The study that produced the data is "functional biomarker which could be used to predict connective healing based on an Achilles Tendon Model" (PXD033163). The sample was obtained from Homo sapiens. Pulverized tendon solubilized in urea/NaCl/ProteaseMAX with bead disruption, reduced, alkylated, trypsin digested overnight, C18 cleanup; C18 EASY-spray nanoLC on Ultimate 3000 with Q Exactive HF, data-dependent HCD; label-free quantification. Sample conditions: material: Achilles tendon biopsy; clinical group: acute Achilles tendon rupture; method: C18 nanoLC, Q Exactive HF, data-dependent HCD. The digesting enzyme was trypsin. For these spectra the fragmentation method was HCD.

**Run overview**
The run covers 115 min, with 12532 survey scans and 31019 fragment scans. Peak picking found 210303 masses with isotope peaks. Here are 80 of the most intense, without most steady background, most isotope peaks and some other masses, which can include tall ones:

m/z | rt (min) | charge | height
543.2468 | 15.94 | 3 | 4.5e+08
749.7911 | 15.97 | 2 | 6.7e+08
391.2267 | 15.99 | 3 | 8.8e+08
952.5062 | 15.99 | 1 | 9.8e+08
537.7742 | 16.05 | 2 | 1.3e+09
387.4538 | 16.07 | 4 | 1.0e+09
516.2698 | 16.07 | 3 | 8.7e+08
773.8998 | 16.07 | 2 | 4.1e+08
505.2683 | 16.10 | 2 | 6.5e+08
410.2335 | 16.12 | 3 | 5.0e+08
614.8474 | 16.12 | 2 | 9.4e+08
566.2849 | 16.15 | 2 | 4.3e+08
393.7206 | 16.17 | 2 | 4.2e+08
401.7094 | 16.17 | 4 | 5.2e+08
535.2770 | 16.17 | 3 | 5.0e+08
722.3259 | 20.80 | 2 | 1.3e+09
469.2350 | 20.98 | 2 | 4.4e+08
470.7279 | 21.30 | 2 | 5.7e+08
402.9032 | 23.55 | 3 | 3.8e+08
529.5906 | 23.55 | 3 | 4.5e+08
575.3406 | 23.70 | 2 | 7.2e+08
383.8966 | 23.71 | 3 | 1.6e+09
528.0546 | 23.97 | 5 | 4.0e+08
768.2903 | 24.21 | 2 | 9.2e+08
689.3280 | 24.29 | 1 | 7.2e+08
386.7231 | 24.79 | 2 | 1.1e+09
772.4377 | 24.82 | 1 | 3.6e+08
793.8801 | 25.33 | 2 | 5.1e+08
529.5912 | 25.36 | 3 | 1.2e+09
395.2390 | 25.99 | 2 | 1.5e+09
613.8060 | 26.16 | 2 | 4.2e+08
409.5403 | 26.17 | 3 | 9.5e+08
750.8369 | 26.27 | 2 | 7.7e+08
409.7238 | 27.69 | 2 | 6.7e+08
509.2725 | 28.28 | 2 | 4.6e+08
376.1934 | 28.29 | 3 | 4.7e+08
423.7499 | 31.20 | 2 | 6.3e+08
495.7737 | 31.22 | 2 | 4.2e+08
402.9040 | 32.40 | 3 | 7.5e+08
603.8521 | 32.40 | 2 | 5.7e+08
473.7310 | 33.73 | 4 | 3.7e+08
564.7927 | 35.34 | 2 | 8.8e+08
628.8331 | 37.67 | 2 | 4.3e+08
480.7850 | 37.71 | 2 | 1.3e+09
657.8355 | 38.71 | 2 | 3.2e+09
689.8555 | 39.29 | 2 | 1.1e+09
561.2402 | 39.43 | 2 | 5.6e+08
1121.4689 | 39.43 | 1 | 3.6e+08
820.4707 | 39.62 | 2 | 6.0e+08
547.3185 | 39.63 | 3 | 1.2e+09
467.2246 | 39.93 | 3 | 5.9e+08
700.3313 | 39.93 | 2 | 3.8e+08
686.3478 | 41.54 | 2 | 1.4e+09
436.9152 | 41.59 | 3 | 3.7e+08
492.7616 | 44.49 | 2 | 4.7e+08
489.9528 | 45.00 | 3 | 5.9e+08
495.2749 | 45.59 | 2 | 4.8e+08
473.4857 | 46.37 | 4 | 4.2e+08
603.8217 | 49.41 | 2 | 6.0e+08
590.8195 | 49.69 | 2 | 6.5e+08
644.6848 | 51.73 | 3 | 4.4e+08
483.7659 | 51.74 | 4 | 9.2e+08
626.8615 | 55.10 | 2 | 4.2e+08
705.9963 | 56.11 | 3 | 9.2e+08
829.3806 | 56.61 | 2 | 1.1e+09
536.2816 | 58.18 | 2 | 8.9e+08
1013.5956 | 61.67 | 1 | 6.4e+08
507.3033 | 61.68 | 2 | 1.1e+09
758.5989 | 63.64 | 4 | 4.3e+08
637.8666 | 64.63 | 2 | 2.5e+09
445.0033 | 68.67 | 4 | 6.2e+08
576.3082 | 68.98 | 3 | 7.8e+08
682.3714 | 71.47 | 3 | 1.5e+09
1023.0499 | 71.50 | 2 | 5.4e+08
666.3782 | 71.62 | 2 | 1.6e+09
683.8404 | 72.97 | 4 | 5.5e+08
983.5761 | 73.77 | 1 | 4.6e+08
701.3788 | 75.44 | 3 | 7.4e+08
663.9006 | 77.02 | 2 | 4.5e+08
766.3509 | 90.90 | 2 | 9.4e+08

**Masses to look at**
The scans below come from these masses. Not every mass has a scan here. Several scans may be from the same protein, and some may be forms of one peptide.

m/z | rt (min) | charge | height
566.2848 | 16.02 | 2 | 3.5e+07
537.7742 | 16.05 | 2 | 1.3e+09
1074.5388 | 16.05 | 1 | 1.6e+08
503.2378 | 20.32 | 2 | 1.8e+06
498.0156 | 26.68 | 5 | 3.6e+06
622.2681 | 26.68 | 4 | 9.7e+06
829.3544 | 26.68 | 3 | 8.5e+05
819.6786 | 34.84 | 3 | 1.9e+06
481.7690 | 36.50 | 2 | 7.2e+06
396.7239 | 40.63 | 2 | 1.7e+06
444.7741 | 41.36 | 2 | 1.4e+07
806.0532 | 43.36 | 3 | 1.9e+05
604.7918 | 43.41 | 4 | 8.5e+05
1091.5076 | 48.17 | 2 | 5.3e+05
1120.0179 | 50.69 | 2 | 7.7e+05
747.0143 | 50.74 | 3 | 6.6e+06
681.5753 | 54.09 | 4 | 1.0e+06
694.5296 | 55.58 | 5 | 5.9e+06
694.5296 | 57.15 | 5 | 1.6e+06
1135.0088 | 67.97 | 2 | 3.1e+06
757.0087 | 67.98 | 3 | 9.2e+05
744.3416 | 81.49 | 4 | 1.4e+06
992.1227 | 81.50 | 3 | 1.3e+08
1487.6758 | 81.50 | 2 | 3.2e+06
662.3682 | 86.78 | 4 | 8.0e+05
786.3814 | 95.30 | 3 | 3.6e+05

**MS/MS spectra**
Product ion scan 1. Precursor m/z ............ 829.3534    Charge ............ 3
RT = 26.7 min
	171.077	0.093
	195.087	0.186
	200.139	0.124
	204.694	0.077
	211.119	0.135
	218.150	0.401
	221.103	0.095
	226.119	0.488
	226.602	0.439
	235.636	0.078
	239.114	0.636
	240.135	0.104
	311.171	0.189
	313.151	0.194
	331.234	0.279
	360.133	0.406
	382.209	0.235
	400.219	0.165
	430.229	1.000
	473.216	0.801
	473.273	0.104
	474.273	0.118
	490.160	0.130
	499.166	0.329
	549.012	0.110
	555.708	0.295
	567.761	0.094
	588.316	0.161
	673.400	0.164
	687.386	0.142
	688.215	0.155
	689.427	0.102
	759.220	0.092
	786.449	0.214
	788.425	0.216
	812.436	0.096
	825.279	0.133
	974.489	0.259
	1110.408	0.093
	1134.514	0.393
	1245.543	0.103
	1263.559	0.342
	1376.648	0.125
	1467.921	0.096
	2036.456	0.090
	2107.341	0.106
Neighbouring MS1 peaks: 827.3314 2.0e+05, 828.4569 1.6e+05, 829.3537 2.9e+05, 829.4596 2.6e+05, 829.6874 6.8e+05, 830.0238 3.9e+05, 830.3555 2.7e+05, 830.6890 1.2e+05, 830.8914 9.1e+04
Top candidate: HTEC[+57.0215]C[+57.0215]HGDLLEC[+57.0215]ADDRADLAK
How sure: confident
Source protein: Albumin (ALB, P02768)
Matched peaks: 239.11 = b2, 218.15 = y2, 1134.51 = y10, 1263.56 = y11, 499.17 = b8^2+, 555.71 = b9^2+, 331.23 = y3, 974.49 = y9, 788.43 = y7, 195.09 = int(HG), 673.40 = y6, 688.22 = b5, 211.12 = a2, 825.28 = b6, 490.16 = b8-H2O^2+, 1376.65 = y12, 200.14 = y2-H2O, 1245.54 = y11-H2O, 221.10 = b2-H2O, 567.76 = y10^2+, 1110.41 = b9

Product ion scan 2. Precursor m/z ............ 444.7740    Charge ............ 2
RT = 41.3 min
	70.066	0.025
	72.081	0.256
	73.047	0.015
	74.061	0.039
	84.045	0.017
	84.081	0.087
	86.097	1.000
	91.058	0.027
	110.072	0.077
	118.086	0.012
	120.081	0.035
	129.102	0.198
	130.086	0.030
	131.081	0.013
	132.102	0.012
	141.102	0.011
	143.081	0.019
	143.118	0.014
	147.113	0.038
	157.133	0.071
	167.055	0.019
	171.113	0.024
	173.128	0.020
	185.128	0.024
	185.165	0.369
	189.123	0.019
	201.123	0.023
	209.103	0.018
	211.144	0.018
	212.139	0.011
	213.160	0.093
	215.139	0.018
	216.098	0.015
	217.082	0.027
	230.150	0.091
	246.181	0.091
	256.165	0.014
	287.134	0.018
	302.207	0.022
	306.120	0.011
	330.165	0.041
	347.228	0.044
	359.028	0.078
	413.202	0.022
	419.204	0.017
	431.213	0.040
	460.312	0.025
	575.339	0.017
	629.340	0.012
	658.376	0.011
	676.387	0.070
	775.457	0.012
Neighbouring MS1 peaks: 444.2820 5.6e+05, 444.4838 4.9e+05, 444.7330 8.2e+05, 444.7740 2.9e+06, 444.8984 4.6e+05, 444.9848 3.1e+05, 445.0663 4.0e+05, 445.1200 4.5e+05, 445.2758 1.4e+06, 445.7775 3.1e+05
Top candidate: LVTDLTKV
How sure: confident
Source protein: Albumin (ALB, P02768)
Matched peaks: 86.10 = Imm-L/I, 185.17 = a2, 72.08 = Imm-V, 213.16 = b2, 230.15 = int(TK), 246.18 = y2, 84.08 = Imm-K-NH3, 676.39 = y6, 347.23 = y3, 330.17 = int(TDL), 431.21 = int(TDLT), 74.06 = Imm-T, 217.08 = int(TD), 460.31 = y4, 201.12 = int(VT), 173.13 = int(VT-CO), 215.14 = int(LT), 575.34 = y5, 118.09 = y1, 775.46 = y7, 212.14 = int(TK-H2O), 658.38 = y6-H2O

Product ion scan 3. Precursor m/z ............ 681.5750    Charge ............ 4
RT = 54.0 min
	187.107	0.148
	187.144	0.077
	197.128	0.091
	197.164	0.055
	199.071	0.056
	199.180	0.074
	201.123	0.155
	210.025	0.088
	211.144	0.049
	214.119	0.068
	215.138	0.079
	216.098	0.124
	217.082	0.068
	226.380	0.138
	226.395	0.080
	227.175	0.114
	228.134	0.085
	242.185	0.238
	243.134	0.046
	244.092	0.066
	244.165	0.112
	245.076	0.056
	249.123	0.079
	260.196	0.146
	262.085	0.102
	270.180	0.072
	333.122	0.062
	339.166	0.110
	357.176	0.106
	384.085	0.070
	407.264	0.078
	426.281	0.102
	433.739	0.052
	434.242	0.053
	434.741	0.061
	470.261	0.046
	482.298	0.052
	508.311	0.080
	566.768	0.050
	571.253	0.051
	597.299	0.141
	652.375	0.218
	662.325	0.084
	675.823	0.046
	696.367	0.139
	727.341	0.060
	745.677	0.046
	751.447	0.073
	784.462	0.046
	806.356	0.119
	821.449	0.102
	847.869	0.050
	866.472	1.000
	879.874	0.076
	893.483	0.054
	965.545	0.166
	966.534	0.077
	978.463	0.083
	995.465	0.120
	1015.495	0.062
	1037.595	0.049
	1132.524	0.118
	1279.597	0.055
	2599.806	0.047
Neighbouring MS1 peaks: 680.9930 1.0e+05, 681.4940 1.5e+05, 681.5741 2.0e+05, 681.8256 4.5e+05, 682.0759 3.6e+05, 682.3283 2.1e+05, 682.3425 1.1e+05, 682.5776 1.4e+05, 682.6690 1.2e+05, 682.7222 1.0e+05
Top candidate: [+57.0215]-LVRPEVDVM[+15.9949]C[+57.0215]TAFHDNEETFLK
How sure: likely
Source protein: Albumin (ALB, P02768), if the peptide is right
Matched peaks: 866.47 = b7, 242.19 = a2, 652.38 = b5, 965.55 = b8, 260.20 = y2, 216.10 = int(NE-CO), 995.47 = y8, 806.36 = y13^2+, 1132.52 = y9, 262.09 = int(C[+57.0215]T), 426.28 = b3, 508.31 = y4, 249.12 = int(TF), 407.26 = y3, 879.87 = y14^2+, 751.45 = b6, 270.18 = b2, 244.09 = int(NE), 333.12 = int(C[+57.0215]TA), 1279.60 = y10, 434.24 = b7^2+ isotope, 433.74 = b7^2+, 847.87 = y14-CH4SO^2+, 566.77 = y9^2+, 675.82 = y11^2+

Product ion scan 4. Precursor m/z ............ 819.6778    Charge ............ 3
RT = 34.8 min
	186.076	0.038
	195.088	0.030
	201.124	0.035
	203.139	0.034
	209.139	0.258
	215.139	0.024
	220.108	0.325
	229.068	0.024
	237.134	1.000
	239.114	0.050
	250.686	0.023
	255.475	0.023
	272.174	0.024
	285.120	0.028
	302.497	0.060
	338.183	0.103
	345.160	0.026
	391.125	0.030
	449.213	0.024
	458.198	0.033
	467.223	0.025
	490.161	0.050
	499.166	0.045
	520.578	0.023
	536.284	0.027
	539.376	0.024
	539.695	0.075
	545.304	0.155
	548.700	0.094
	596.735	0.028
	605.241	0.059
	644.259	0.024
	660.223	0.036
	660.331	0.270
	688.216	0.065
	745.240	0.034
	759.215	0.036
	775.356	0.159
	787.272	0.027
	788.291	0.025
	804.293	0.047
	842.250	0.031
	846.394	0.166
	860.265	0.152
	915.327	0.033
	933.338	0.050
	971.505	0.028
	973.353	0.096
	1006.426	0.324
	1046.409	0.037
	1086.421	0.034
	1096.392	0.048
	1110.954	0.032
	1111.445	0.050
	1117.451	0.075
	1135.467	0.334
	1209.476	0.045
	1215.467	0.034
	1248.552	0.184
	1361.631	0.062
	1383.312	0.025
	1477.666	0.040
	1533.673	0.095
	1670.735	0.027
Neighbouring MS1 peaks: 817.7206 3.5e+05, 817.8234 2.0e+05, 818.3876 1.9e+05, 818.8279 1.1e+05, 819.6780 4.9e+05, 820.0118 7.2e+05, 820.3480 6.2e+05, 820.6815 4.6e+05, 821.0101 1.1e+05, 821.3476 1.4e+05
Top candidate: VHTEC[+57.0215]C[+57.0215]HGDLLEC[+57.0215]ADDRADLA
How sure: confident
Source protein: Albumin (ALB, P02768)
Matched peaks: 237.13 = b2, 1135.47 = y10, 1006.43 = y9, 660.33 = y6, 209.14 = a2, 1248.55 = y11, 846.39 = y8, 775.36 = y7, 545.30 = y5, 338.18 = b3, 1533.67 = y14, 548.70 = b9^2+, 539.70 = b9-H2O^2+, 1117.45 = y10-H2O, 1361.63 = y12, 605.24 = b10^2+, 239.11 = int(HT), 1096.39 = b9, 1209.48 = b10, 203.14 = y2, 458.20 = int(ADDR), 1110.95 = y19^2+, 195.09 = int(HG), 391.13 = int(TEC[+57.0215]), 1670.74 = y15, 467.22 = b4, 449.21 = b4-H2O

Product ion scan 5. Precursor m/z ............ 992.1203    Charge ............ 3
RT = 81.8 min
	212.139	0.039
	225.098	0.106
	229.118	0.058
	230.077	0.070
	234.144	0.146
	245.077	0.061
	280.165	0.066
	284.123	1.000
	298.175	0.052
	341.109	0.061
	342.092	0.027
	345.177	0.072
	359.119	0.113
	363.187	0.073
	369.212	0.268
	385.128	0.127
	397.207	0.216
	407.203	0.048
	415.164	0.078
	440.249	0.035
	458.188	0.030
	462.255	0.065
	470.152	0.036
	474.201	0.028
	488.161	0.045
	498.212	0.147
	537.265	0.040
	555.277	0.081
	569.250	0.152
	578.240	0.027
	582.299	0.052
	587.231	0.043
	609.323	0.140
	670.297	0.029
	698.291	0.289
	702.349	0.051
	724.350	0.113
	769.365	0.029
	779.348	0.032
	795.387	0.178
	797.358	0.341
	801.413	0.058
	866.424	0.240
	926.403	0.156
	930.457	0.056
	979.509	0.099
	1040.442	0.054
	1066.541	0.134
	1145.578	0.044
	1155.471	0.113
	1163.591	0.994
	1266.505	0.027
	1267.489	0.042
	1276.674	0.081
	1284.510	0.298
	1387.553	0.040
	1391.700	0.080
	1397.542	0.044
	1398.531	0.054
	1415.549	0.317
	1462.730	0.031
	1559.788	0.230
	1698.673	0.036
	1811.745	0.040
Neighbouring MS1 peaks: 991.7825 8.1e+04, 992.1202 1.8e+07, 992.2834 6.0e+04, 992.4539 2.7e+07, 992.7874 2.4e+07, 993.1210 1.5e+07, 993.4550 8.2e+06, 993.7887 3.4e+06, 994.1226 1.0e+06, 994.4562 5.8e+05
Top candidate: SHC[+57.0215]IAEVENDEMPADLPSLAADFVESK
How sure: confident
Source protein: Albumin (ALB, P02768)
Matched peaks: 284.12 = int(PAD), 1163.59 = y11, 797.36 = b7, 1415.55 = b12, 1284.51 = b11, 698.29 = b6, 369.21 = int(PSLA), 866.42 = y8, 1559.79 = y15, 397.21 = int(PADL), 795.39 = y7, 926.40 = b8, 569.25 = b5, 498.21 = b4, 234.14 = y2, 609.32 = y5, 1066.54 = y10, 385.13 = b3, 359.12 = int(END), 1155.47 = b10, 724.35 = y6, 225.10 = b2, 979.51 = y9, 555.28 = int(PSLAAD), 1276.67 = y12, 1391.70 = y13, 415.16 = int(MPAD), 363.19 = y3, 345.18 = y3-H2O, 230.08 = int(ND), 280.17 = int(LPS-H2O), 462.26 = y4, 341.11 = int(END-H2O), 245.08 = int(DE), 229.12 = int(EV), 1040.44 = b9, 1398.53 = b12-NH3, 298.18 = int(LPS), 582.30 = y11^2+, 488.16 = int(ENDE), 1397.54 = b12-H2O, 1145.58 = y11-H2O, 1267.49 = b11-NH3, 1387.55 = a12, 1811.75 = b16, 1698.67 = b15, 440.25 = int(PSLAA), 779.35 = b7-H2O, 1462.73 = y14, 458.19 = int(VEND), 670.30 = a6, 769.37 = a7, 474.20 = int(C[+57.0215]IAE), 578.24 = b10^2+, 1266.51 = b11-H2O

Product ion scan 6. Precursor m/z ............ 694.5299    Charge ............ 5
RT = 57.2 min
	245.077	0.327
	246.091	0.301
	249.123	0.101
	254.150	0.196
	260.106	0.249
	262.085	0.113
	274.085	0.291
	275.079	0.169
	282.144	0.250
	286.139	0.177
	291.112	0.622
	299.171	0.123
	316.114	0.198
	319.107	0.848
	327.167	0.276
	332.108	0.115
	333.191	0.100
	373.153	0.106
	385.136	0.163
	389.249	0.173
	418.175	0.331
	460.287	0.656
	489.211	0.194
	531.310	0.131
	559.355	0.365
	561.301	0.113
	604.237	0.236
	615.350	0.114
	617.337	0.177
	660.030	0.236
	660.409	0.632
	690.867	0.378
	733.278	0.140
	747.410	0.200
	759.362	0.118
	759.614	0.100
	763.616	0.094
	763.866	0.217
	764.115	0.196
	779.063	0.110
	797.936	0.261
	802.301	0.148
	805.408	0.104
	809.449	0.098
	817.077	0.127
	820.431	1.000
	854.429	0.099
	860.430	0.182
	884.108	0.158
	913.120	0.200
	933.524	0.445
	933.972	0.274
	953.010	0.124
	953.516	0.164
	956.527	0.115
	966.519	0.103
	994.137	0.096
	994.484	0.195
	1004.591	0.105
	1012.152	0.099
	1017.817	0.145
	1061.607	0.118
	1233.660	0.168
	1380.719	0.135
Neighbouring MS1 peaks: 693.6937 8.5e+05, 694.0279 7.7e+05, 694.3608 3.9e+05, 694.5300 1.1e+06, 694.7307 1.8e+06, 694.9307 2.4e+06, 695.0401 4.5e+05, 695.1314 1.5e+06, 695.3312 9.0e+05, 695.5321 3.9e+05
Top candidate: [+57.0215]-TC[+57.0215]VADESAENC[+57.0215]DKSLHTLFGDKLC[+57.0215]TVATLR
How sure: likely
Source protein: Albumin (ALB, P02768), if the peptide is right
Matched peaks: 820.43 = y7, 319.11 = b2, 460.29 = y4, 660.41 = y6, 291.11 = a2, 933.52 = y8, 690.87 = y12^2+, 559.36 = y5, 418.18 = b3, 245.08 = int(DE), 797.94 = y14^2+, 260.11 = int(C[+57.0215]V), 604.24 = b5, 747.41 = y13^2+, 316.11 = int(ADE), 489.21 = b4, 286.14 = int(VAD), 617.34 = y11^2+, 389.25 = y3, 275.08 = int(NC[+57.0215]), 1233.66 = y11, 802.30 = b7-H2O, 1017.82 = y27^3+, 733.28 = b6, 1380.72 = y12, 531.31 = y9^2+, 817.08 = y21^3+, 1061.61 = y9, 332.11 = int(DES), 262.09 = int(C[+57.0215]T), 779.06 = y20^3+, 966.52 = y17^2+, 994.14 = y26^3+

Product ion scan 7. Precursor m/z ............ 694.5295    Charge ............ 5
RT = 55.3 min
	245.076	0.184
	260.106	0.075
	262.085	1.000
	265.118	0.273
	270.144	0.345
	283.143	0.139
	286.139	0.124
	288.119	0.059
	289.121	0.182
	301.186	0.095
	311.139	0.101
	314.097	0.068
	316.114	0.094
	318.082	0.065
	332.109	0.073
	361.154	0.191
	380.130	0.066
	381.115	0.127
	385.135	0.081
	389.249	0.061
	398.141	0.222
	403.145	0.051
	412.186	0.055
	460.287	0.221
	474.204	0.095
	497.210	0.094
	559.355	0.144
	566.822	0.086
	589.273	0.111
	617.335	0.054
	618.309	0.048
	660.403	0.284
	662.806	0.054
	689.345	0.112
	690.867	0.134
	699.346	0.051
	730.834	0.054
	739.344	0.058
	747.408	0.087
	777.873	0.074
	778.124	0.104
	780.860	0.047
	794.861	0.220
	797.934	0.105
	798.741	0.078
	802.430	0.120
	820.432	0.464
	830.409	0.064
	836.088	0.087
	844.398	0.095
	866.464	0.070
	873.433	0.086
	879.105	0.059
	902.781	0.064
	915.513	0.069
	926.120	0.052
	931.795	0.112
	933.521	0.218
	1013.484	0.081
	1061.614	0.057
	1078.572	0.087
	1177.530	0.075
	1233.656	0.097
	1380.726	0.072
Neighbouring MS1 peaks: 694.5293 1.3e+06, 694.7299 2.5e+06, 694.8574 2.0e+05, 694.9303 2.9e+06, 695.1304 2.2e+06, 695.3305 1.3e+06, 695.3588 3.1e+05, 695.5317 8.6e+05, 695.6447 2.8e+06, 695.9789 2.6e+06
Top candidate: TC[+57.0215]VADESAENC[+57.0215]DK[+57.0215]SLHTLFGDKLC[+57.0215]TVATLR
How sure: unlikely
Other contenders: TC[+57.0215]VADE[+57.0215]SAENC[+57.0215]DKSLHTLFGDKLC[+57.0215]TVATLR - unlikely; TC[+57.0215]VADESAE[+57.0215]NC[+57.0215]DKSLHTLFGDKLC[+57.0215]TVATLR - unlikely; TC[+57.0215]VAD[+57.0215]ESAENC[+57.0215]DKSLHTLFGDKLC[+57.0215]TVATLR - unlikely
The site of the modification is ambiguous.
Source protein: Albumin (ALB, P02768), if the peptide is right
Matched peaks, assuming the first: 262.09 = b2, 820.43 = y7, 660.40 = y6, 460.29 = y4, 933.52 = y8, 361.15 = b3, 245.08 = int(DE), 559.36 = y5, 690.87 = y12^2+, 286.14 = int(VAD), 802.43 = y7-H2O, 931.80 = y24^3+, 797.93 = y14^2+, 1233.66 = y11, 316.11 = int(ADE), 836.09 = y21^3+, 747.41 = y13^2+, 260.11 = int(C[+57.0215]V), 332.11 = int(DES), 1380.73 = y12, 866.46 = y15^2+, 915.51 = y8-H2O, 314.10 = int(DES-H2O), 902.78 = y23^3+, 389.25 = y3, 288.12 = int(ESA), 879.11 = y22^3+, 1061.61 = y9, 617.34 = y11^2+, 403.15 = int(ADES)

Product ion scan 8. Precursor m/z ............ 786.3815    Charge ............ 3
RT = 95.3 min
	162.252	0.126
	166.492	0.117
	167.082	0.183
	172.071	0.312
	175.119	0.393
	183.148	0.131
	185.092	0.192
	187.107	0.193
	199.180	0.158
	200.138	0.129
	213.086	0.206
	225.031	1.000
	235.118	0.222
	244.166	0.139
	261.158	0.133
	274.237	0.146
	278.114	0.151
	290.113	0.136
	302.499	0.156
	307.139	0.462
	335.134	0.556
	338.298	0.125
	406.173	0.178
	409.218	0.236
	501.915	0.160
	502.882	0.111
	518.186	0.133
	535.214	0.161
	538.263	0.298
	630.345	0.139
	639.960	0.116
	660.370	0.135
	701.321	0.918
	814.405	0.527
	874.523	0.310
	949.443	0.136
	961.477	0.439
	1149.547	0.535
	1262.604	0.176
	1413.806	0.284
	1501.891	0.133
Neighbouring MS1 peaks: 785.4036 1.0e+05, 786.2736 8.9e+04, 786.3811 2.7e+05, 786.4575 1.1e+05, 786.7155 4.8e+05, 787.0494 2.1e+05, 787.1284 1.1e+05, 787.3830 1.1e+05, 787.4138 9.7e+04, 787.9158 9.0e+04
Top candidate: [+57.0215]-NYAEAKDVFLGMFLYEYAR
How sure: probable
Source protein: Albumin (ALB, P02768)
Matched peaks: 701.32 = y5, 335.13 = b2, 1149.55 = y9, 814.41 = y6, 307.14 = a2, 961.48 = y7, 175.12 = y1, 172.07 = b1, 538.26 = y4, 409.22 = y3, 406.17 = b3, 1262.60 = y10, 535.21 = b4, 261.16 = int(FL), 518.19 = b4-NH3, 200.14 = int(AK)

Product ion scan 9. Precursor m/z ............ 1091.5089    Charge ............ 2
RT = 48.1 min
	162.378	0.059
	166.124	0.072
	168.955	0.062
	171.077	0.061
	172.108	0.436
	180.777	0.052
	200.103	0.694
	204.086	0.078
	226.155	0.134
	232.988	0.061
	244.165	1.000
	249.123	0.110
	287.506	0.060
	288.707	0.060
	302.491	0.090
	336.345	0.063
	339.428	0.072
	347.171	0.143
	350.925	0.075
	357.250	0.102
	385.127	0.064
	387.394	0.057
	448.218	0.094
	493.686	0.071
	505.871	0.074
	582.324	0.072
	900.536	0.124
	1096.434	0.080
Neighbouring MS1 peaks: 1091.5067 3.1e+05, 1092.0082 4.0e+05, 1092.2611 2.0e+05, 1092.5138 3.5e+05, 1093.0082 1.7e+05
Top candidate: [+57.0215]-AAFTEC[+57.0215]C[+57.0215]QAADKAAC[+57.0215]LLPK
How sure: possible
Source protein: Albumin (ALB, P02768), if the peptide is right
Matched peaks: 244.17 = y2, 200.10 = b2, 172.11 = a2, 347.17 = b3, 226.16 = y2-H2O, 900.54 = y8, 249.12 = int(FT), 357.25 = y3, 448.22 = b4

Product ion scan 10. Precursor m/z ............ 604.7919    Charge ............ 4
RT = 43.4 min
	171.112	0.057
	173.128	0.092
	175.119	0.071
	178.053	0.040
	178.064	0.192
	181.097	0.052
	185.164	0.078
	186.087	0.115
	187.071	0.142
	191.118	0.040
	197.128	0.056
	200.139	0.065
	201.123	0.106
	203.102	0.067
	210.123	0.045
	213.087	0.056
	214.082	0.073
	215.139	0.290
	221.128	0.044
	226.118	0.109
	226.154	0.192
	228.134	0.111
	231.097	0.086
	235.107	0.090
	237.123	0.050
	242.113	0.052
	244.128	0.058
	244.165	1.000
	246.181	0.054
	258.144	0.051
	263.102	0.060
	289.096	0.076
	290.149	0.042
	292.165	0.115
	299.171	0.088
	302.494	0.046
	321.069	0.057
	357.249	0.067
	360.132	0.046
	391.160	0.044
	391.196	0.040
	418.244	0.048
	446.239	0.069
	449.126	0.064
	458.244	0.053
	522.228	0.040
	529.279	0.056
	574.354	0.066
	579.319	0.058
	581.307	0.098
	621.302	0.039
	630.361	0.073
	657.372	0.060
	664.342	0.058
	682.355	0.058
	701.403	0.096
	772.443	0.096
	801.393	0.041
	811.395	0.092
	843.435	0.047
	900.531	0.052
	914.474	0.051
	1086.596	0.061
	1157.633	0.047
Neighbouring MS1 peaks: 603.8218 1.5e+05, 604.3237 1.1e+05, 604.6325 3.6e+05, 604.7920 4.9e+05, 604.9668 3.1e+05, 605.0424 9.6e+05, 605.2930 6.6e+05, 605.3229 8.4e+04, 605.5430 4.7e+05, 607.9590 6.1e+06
Top candidate: YKAAFTEC[+57.0215]C[+57.0215]QAADKAAC[+57.0215]LLPK
How sure: confident
Source protein: Albumin (ALB, P02768)
Matched peaks: 244.17 = y2, 226.15 = y2-H2O, 292.17 = b2, 581.31 = b5, 701.40 = y6, 772.44 = y7, 811.40 = b7, 630.36 = y5, 357.25 = y3, 449.13 = int(C[+57.0215]C[+57.0215]Q), 1086.60 = y10, 579.32 = y11^2+, 664.34 = b6-H2O, 682.36 = b6, 458.24 = int(AC[+57.0215]LL), 900.53 = y8, 418.24 = int(KAAF), 1157.63 = y11, 360.13 = int(C[+57.0215]QA), 290.15 = int(AAF), 391.20 = int(AAFT)

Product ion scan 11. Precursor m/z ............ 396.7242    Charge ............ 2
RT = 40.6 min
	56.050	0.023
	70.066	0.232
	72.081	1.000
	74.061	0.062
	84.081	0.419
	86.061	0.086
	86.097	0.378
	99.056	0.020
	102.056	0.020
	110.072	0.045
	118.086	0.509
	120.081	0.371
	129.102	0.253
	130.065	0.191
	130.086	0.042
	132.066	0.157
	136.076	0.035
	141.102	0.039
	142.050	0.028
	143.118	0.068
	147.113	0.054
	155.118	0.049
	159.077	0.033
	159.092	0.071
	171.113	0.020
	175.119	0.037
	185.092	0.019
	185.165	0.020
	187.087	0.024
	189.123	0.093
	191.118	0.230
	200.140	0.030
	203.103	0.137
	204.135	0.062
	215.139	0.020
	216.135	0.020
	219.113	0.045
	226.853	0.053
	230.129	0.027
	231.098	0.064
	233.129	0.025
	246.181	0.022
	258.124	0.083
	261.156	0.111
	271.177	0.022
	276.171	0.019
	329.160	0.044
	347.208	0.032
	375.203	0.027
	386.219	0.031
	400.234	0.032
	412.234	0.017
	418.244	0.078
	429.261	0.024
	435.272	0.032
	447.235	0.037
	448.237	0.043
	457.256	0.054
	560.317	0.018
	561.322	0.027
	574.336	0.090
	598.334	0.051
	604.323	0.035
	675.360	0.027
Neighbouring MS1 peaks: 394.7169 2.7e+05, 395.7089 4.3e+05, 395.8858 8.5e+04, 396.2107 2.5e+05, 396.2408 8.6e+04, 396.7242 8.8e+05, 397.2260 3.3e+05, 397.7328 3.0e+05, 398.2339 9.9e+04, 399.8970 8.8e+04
Top candidate: AFKAWAV
How sure: probable
Source protein: Albumin (ALB, P02768)
Matched peaks: 72.08 = Imm-V, 118.09 = y1, 84.08 = Imm-K-NH3, 120.08 = Imm-F, 191.12 = a2, 189.12 = y2, 574.34 = y5, 258.12 = int(AW), 418.24 = b4, 159.09 = Imm-W, 457.26 = int(KAWA), 219.11 = b2, 329.16 = int(AWA), 604.32 = b5, 400.23 = b4-H2O, 347.21 = b3, 386.22 = int(KAW), 200.14 = int(KA), 675.36 = b6, 375.20 = y3, 230.13 = int(AW-CO), 171.11 = y2-H2O, 276.17 = int(FK)

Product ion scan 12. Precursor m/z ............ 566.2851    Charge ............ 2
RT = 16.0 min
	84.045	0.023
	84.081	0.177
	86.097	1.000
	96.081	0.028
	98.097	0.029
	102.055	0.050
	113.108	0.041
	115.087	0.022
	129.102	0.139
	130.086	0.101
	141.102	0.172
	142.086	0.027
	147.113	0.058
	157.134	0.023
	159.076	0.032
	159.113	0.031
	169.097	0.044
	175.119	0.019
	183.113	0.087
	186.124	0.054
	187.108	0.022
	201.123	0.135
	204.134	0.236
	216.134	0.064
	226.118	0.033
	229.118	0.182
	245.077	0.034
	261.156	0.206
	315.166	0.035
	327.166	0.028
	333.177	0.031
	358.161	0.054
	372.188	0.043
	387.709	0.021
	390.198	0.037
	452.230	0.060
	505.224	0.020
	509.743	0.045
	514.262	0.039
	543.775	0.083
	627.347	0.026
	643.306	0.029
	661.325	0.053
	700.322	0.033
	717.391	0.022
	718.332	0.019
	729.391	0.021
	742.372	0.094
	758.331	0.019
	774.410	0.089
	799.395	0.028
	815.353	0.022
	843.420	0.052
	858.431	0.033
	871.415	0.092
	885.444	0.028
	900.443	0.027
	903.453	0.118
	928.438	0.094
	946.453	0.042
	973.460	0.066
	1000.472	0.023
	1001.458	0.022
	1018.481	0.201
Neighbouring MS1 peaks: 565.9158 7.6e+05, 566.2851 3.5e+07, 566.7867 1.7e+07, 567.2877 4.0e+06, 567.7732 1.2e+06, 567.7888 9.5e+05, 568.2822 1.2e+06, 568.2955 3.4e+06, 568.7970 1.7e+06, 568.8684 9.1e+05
Top candidate: LDELRDE[+57.0215]GK
How sure: possible
Other contenders: LDELRD[+57.0215]EGK - unlikely; LDELRDEGK[+57.0215] - unlikely
The site of the modification is ambiguous.
Source protein: Albumin (ALB, P02768), if the peptide is right
Matched peaks, assuming the first: 86.10 = Imm-L/I, 204.13 = y2, 1018.48 = y8, 229.12 = b2, 84.08 = Imm-K-NH3, 129.10 = y1-H2O, 201.12 = a2, 903.45 = y7, 130.09 = y1-NH3, 742.37 = b6, 928.44 = b7, 774.41 = y6, 452.23 = y7^2+, 147.11 = y1, 358.16 = b3, 186.12 = y2-H2O, 661.33 = y5, 102.06 = Imm-E, 509.74 = y8^2+, 372.19 = y3-H2O, 514.26 = int(DELR), 390.20 = y3, 245.08 = int(DE), 885.44 = y7-H2O, 900.44 = a7, 627.35 = b5, 1000.47 = y8-H2O, 84.05 = Imm-E-H2O, 187.11 = y2-NH3, 1001.46 = y8-NH3, 387.71 = y6^2+, 505.22 = y4

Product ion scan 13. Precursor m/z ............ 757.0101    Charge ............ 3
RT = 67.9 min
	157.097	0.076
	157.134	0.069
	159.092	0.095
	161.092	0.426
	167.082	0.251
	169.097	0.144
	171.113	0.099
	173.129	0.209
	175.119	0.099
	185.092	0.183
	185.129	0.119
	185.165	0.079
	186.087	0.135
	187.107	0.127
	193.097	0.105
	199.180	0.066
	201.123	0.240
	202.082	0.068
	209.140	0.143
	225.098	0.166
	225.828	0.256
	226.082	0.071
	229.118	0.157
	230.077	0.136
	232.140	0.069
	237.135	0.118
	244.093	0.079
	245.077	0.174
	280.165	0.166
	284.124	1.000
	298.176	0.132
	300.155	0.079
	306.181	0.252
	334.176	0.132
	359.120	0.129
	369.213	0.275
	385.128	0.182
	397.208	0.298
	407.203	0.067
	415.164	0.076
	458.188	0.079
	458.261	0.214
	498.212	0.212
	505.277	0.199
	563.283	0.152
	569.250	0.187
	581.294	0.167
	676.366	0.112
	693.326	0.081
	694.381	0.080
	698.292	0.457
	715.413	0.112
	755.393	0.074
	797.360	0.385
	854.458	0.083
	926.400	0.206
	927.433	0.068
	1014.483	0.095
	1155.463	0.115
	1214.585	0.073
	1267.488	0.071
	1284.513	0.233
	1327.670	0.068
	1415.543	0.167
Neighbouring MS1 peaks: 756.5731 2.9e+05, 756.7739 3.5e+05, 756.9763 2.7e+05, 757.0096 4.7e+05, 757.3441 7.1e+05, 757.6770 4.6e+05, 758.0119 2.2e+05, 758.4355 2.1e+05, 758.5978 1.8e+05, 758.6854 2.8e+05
Relative to scan 5, the neutral mass is about 705.33 Da lighter. Recurring here: that scan's b4, b5, b6, b7, b8, b10, b11 and b12. Shifted by that mass: scan 5's y8 to 161.09 (y2 here), y11 to 458.26 (y5 here), y15 to 854.46 (y9 here).
Top candidate: SHC[+57.0215]IAEVENDEMPADLPSLAA
How sure: confident
Source protein: Albumin (ALB, P02768)
Matched peaks: 284.12 = int(PAD), 698.29 = b6, 161.09 = y2, 797.36 = b7, 397.21 = int(PADL), 369.21 = int(PSLA), 1284.51 = b11, 458.26 = y5, 498.21 = b4, 926.40 = b8, 569.25 = b5, 385.13 = b3, 1415.54 = b12, 581.29 = int(PADLPS), 225.10 = b2, 280.17 = int(LPS-H2O), 298.18 = int(LPS), 359.12 = int(END), 1155.46 = b10, 854.46 = y9, 458.19 = int(VEND), 300.16 = int(AEV), 415.16 = int(MPAD), 1267.49 = b11-NH3

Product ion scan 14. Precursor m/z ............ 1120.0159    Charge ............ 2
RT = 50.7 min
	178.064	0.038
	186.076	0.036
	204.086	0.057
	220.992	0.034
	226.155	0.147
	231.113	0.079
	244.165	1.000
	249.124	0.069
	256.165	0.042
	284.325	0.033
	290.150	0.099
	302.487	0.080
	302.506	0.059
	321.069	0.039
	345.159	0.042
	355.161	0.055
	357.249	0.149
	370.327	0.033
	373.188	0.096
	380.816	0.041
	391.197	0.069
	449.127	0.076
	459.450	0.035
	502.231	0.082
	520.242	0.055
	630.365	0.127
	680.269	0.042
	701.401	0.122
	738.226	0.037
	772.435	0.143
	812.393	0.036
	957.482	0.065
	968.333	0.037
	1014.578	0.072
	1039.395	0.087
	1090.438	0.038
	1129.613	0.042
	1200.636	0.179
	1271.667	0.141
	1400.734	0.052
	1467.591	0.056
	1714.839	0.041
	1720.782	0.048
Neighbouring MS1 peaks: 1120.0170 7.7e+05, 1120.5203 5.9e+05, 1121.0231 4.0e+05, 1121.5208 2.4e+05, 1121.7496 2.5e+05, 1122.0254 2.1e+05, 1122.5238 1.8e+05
Against scan 10, the neutral mass is about 177.12 Da lighter. Shared peaks include that scan's y2, y3, y5, y6 and y7.
Top candidate: AAFTEC[+57.0215]C[+57.0215]QAADK[+114.0317]AAC[+57.0215]LLPK
How sure: probable
Source protein: Albumin (ALB, P02768)
Matched peaks: 244.17 = y2, 1200.64 = y10, 357.25 = y3, 226.16 = y2-H2O, 772.44 = y7, 1271.67 = y11, 630.37 = y5, 701.40 = y6, 290.15 = b3, 373.19 = b4-H2O, 1039.40 = b9, 502.23 = b5-H2O, 231.11 = int(FT-H2O), 449.13 = int(C[+57.0215]C[+57.0215]Q), 249.12 = int(FT), 391.20 = b4, 1467.59 = b12, 520.24 = b5, 680.27 = b6, 345.16 = int(AC[+57.0215]L), 321.07 = int(C[+57.0215]C[+57.0215])

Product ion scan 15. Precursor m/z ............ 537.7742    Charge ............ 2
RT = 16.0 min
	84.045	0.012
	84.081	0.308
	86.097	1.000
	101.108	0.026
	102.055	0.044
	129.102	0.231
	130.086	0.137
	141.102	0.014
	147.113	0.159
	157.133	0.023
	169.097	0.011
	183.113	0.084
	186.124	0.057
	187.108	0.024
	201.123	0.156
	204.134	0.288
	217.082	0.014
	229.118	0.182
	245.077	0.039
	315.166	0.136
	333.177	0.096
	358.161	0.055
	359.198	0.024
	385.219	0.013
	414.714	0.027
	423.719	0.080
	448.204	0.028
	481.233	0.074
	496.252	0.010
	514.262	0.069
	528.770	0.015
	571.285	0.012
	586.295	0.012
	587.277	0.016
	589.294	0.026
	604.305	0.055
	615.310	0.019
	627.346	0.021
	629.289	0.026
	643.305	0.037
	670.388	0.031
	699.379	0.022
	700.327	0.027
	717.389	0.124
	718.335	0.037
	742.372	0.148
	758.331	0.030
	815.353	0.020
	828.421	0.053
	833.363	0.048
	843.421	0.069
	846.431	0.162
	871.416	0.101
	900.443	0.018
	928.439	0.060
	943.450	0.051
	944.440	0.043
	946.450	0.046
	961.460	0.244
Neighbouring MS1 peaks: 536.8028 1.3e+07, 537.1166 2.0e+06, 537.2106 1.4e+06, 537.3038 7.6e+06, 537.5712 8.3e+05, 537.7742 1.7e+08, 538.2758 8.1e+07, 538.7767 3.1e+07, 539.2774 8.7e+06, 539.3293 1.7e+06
Top candidate: LDELRDEGK
How sure: confident
Source protein: Albumin (ALB, P02768)
Matched peaks: 86.10 = Imm-L/I, 84.08 = Imm-K-NH3, 204.13 = y2, 961.46 = y8, 129.10 = y1-H2O, 229.12 = b2, 846.43 = y7, 147.11 = y1, 201.12 = a2, 742.37 = b6, 130.09 = y1-NH3, 315.17 = y3-H2O, 717.39 = y6, 871.42 = b7, 333.18 = y3, 423.72 = y7^2+, 481.23 = y8^2+, 843.42 = a7, 514.26 = int(DELR), 928.44 = b8, 186.12 = y2-H2O, 604.31 = y5, 358.16 = b3, 828.42 = y7-H2O, 943.45 = y8-H2O, 102.06 = Imm-E, 944.44 = y8-NH3, 245.08 = int(DE), 448.20 = y4, 414.71 = y7-H2O^2+, 101.11 = Imm-K, 187.11 = y2-NH3, 359.20 = y6^2+, 699.38 = y6-H2O, 627.35 = b5, 900.44 = a8, 587.28 = y5-NH3, 528.77 = parent-H2O^2+, 217.08 = int(DE-CO), 385.22 = int(LRD), 84.05 = Imm-E-H2O, 586.30 = y5-H2O

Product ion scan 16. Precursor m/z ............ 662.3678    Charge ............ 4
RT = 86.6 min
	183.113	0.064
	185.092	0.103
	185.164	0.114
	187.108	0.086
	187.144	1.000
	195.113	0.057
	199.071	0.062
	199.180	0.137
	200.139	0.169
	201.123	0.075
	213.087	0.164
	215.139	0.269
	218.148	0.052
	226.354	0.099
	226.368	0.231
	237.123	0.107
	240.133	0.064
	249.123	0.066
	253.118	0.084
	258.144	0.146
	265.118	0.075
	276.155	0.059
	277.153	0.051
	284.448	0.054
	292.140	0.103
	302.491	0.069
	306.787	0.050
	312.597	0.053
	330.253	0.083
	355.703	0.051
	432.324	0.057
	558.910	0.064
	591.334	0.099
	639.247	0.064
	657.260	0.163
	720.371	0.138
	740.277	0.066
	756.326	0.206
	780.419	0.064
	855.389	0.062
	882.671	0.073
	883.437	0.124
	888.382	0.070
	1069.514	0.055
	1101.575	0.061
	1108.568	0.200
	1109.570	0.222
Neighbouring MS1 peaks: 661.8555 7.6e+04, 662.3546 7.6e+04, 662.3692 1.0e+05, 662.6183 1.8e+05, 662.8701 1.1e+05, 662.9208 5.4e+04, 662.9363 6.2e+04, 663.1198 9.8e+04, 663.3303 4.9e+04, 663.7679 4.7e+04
Top candidate: [+57.0215]-HPDYSVVLLLRLAKTYETTLEK
How sure: unlikely
Other contenders: H[+57.0215]PDYSVVLLLRLAKTYETTLEK - unlikely
The site of the modification is ambiguous.
Source protein: Albumin (ALB, P02768), if the peptide is right
Matched peaks, assuming the first: 756.33 = b6, 657.26 = b5, 258.14 = y2-H2O, 720.37 = y6, 883.44 = y7, 292.14 = b2, 591.33 = y5, 639.25 = b5-H2O, 855.39 = b7, 276.16 = y2

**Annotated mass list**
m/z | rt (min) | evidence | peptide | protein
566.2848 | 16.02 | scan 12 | LDELRDE[+57.0215]GK (only a guess) | ALB, if the peptide is right
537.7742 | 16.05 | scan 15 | LDELRDEGK | ALB
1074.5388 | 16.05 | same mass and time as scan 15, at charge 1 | LDELRDEGK | ALB
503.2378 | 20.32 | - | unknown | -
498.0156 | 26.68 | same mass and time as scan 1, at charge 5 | HTEC[+57.0215]C[+57.0215]HGDLLEC[+57.0215]ADDRADLAK | ALB
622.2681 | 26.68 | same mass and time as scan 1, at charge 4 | HTEC[+57.0215]C[+57.0215]HGDLLEC[+57.0215]ADDRADLAK | ALB
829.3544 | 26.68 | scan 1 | HTEC[+57.0215]C[+57.0215]HGDLLEC[+57.0215]ADDRADLAK | ALB
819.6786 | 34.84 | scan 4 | VHTEC[+57.0215]C[+57.0215]HGDLLEC[+57.0215]ADDRADLA | ALB
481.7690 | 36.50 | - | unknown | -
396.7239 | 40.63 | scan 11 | AFKAWAV | ALB
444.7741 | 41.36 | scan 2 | LVTDLTKV | ALB
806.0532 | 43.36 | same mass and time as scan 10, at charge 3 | YKAAFTEC[+57.0215]C[+57.0215]QAADKAAC[+57.0215]LLPK | ALB
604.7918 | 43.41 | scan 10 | YKAAFTEC[+57.0215]C[+57.0215]QAADKAAC[+57.0215]LLPK | ALB
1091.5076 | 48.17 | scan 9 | [+57.0215]-AAFTEC[+57.0215]C[+57.0215]QAADKAAC[+57.0215]LLPK (only a guess) | ALB, if the peptide is right
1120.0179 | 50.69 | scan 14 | AAFTEC[+57.0215]C[+57.0215]QAADK[+114.0317]AAC[+57.0215]LLPK | ALB
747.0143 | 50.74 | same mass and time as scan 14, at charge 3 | AAFTEC[+57.0215]C[+57.0215]QAADK[+114.0317]AAC[+57.0215]LLPK | ALB
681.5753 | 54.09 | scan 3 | [+57.0215]-LVRPEVDVM[+15.9949]C[+57.0215]TAFHDNEETFLK (uncertain) | ALB, if the peptide is right
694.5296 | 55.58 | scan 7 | TC[+57.0215]VADESAENC[+57.0215]DK[+57.0215]SLHTLFGDKLC[+57.0215]TVATLR (only a guess) | ALB, if the peptide is right
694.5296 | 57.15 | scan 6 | [+57.0215]-TC[+57.0215]VADESAENC[+57.0215]DKSLHTLFGDKLC[+57.0215]TVATLR (uncertain) | ALB, if the peptide is right
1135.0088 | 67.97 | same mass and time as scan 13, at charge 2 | SHC[+57.0215]IAEVENDEMPADLPSLAA | ALB
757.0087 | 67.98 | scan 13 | SHC[+57.0215]IAEVENDEMPADLPSLAA | ALB
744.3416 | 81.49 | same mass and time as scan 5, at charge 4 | SHC[+57.0215]IAEVENDEMPADLPSLAADFVESK | ALB
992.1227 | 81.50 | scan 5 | SHC[+57.0215]IAEVENDEMPADLPSLAADFVESK | ALB
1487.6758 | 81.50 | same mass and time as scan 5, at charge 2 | SHC[+57.0215]IAEVENDEMPADLPSLAADFVESK | ALB
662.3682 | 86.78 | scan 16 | [+57.0215]-HPDYSVVLLLRLAKTYETTLEK (only a guess) | ALB, if the peptide is right
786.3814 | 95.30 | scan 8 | [+57.0215]-NYAEAKDVFLGMFLYEYAR | ALB

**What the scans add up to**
- Scans 1, 2, 4, 5, 8, 10, 11, 13, 14 and 15: 10 peptides of Albumin (ALB, P02768). These scans cover residues 185-214, 234-240, 258-286, 311-337 and 342-360 of its 609 residues. Scans 3, 6, 7, 9, 12 and 16 may belong here too.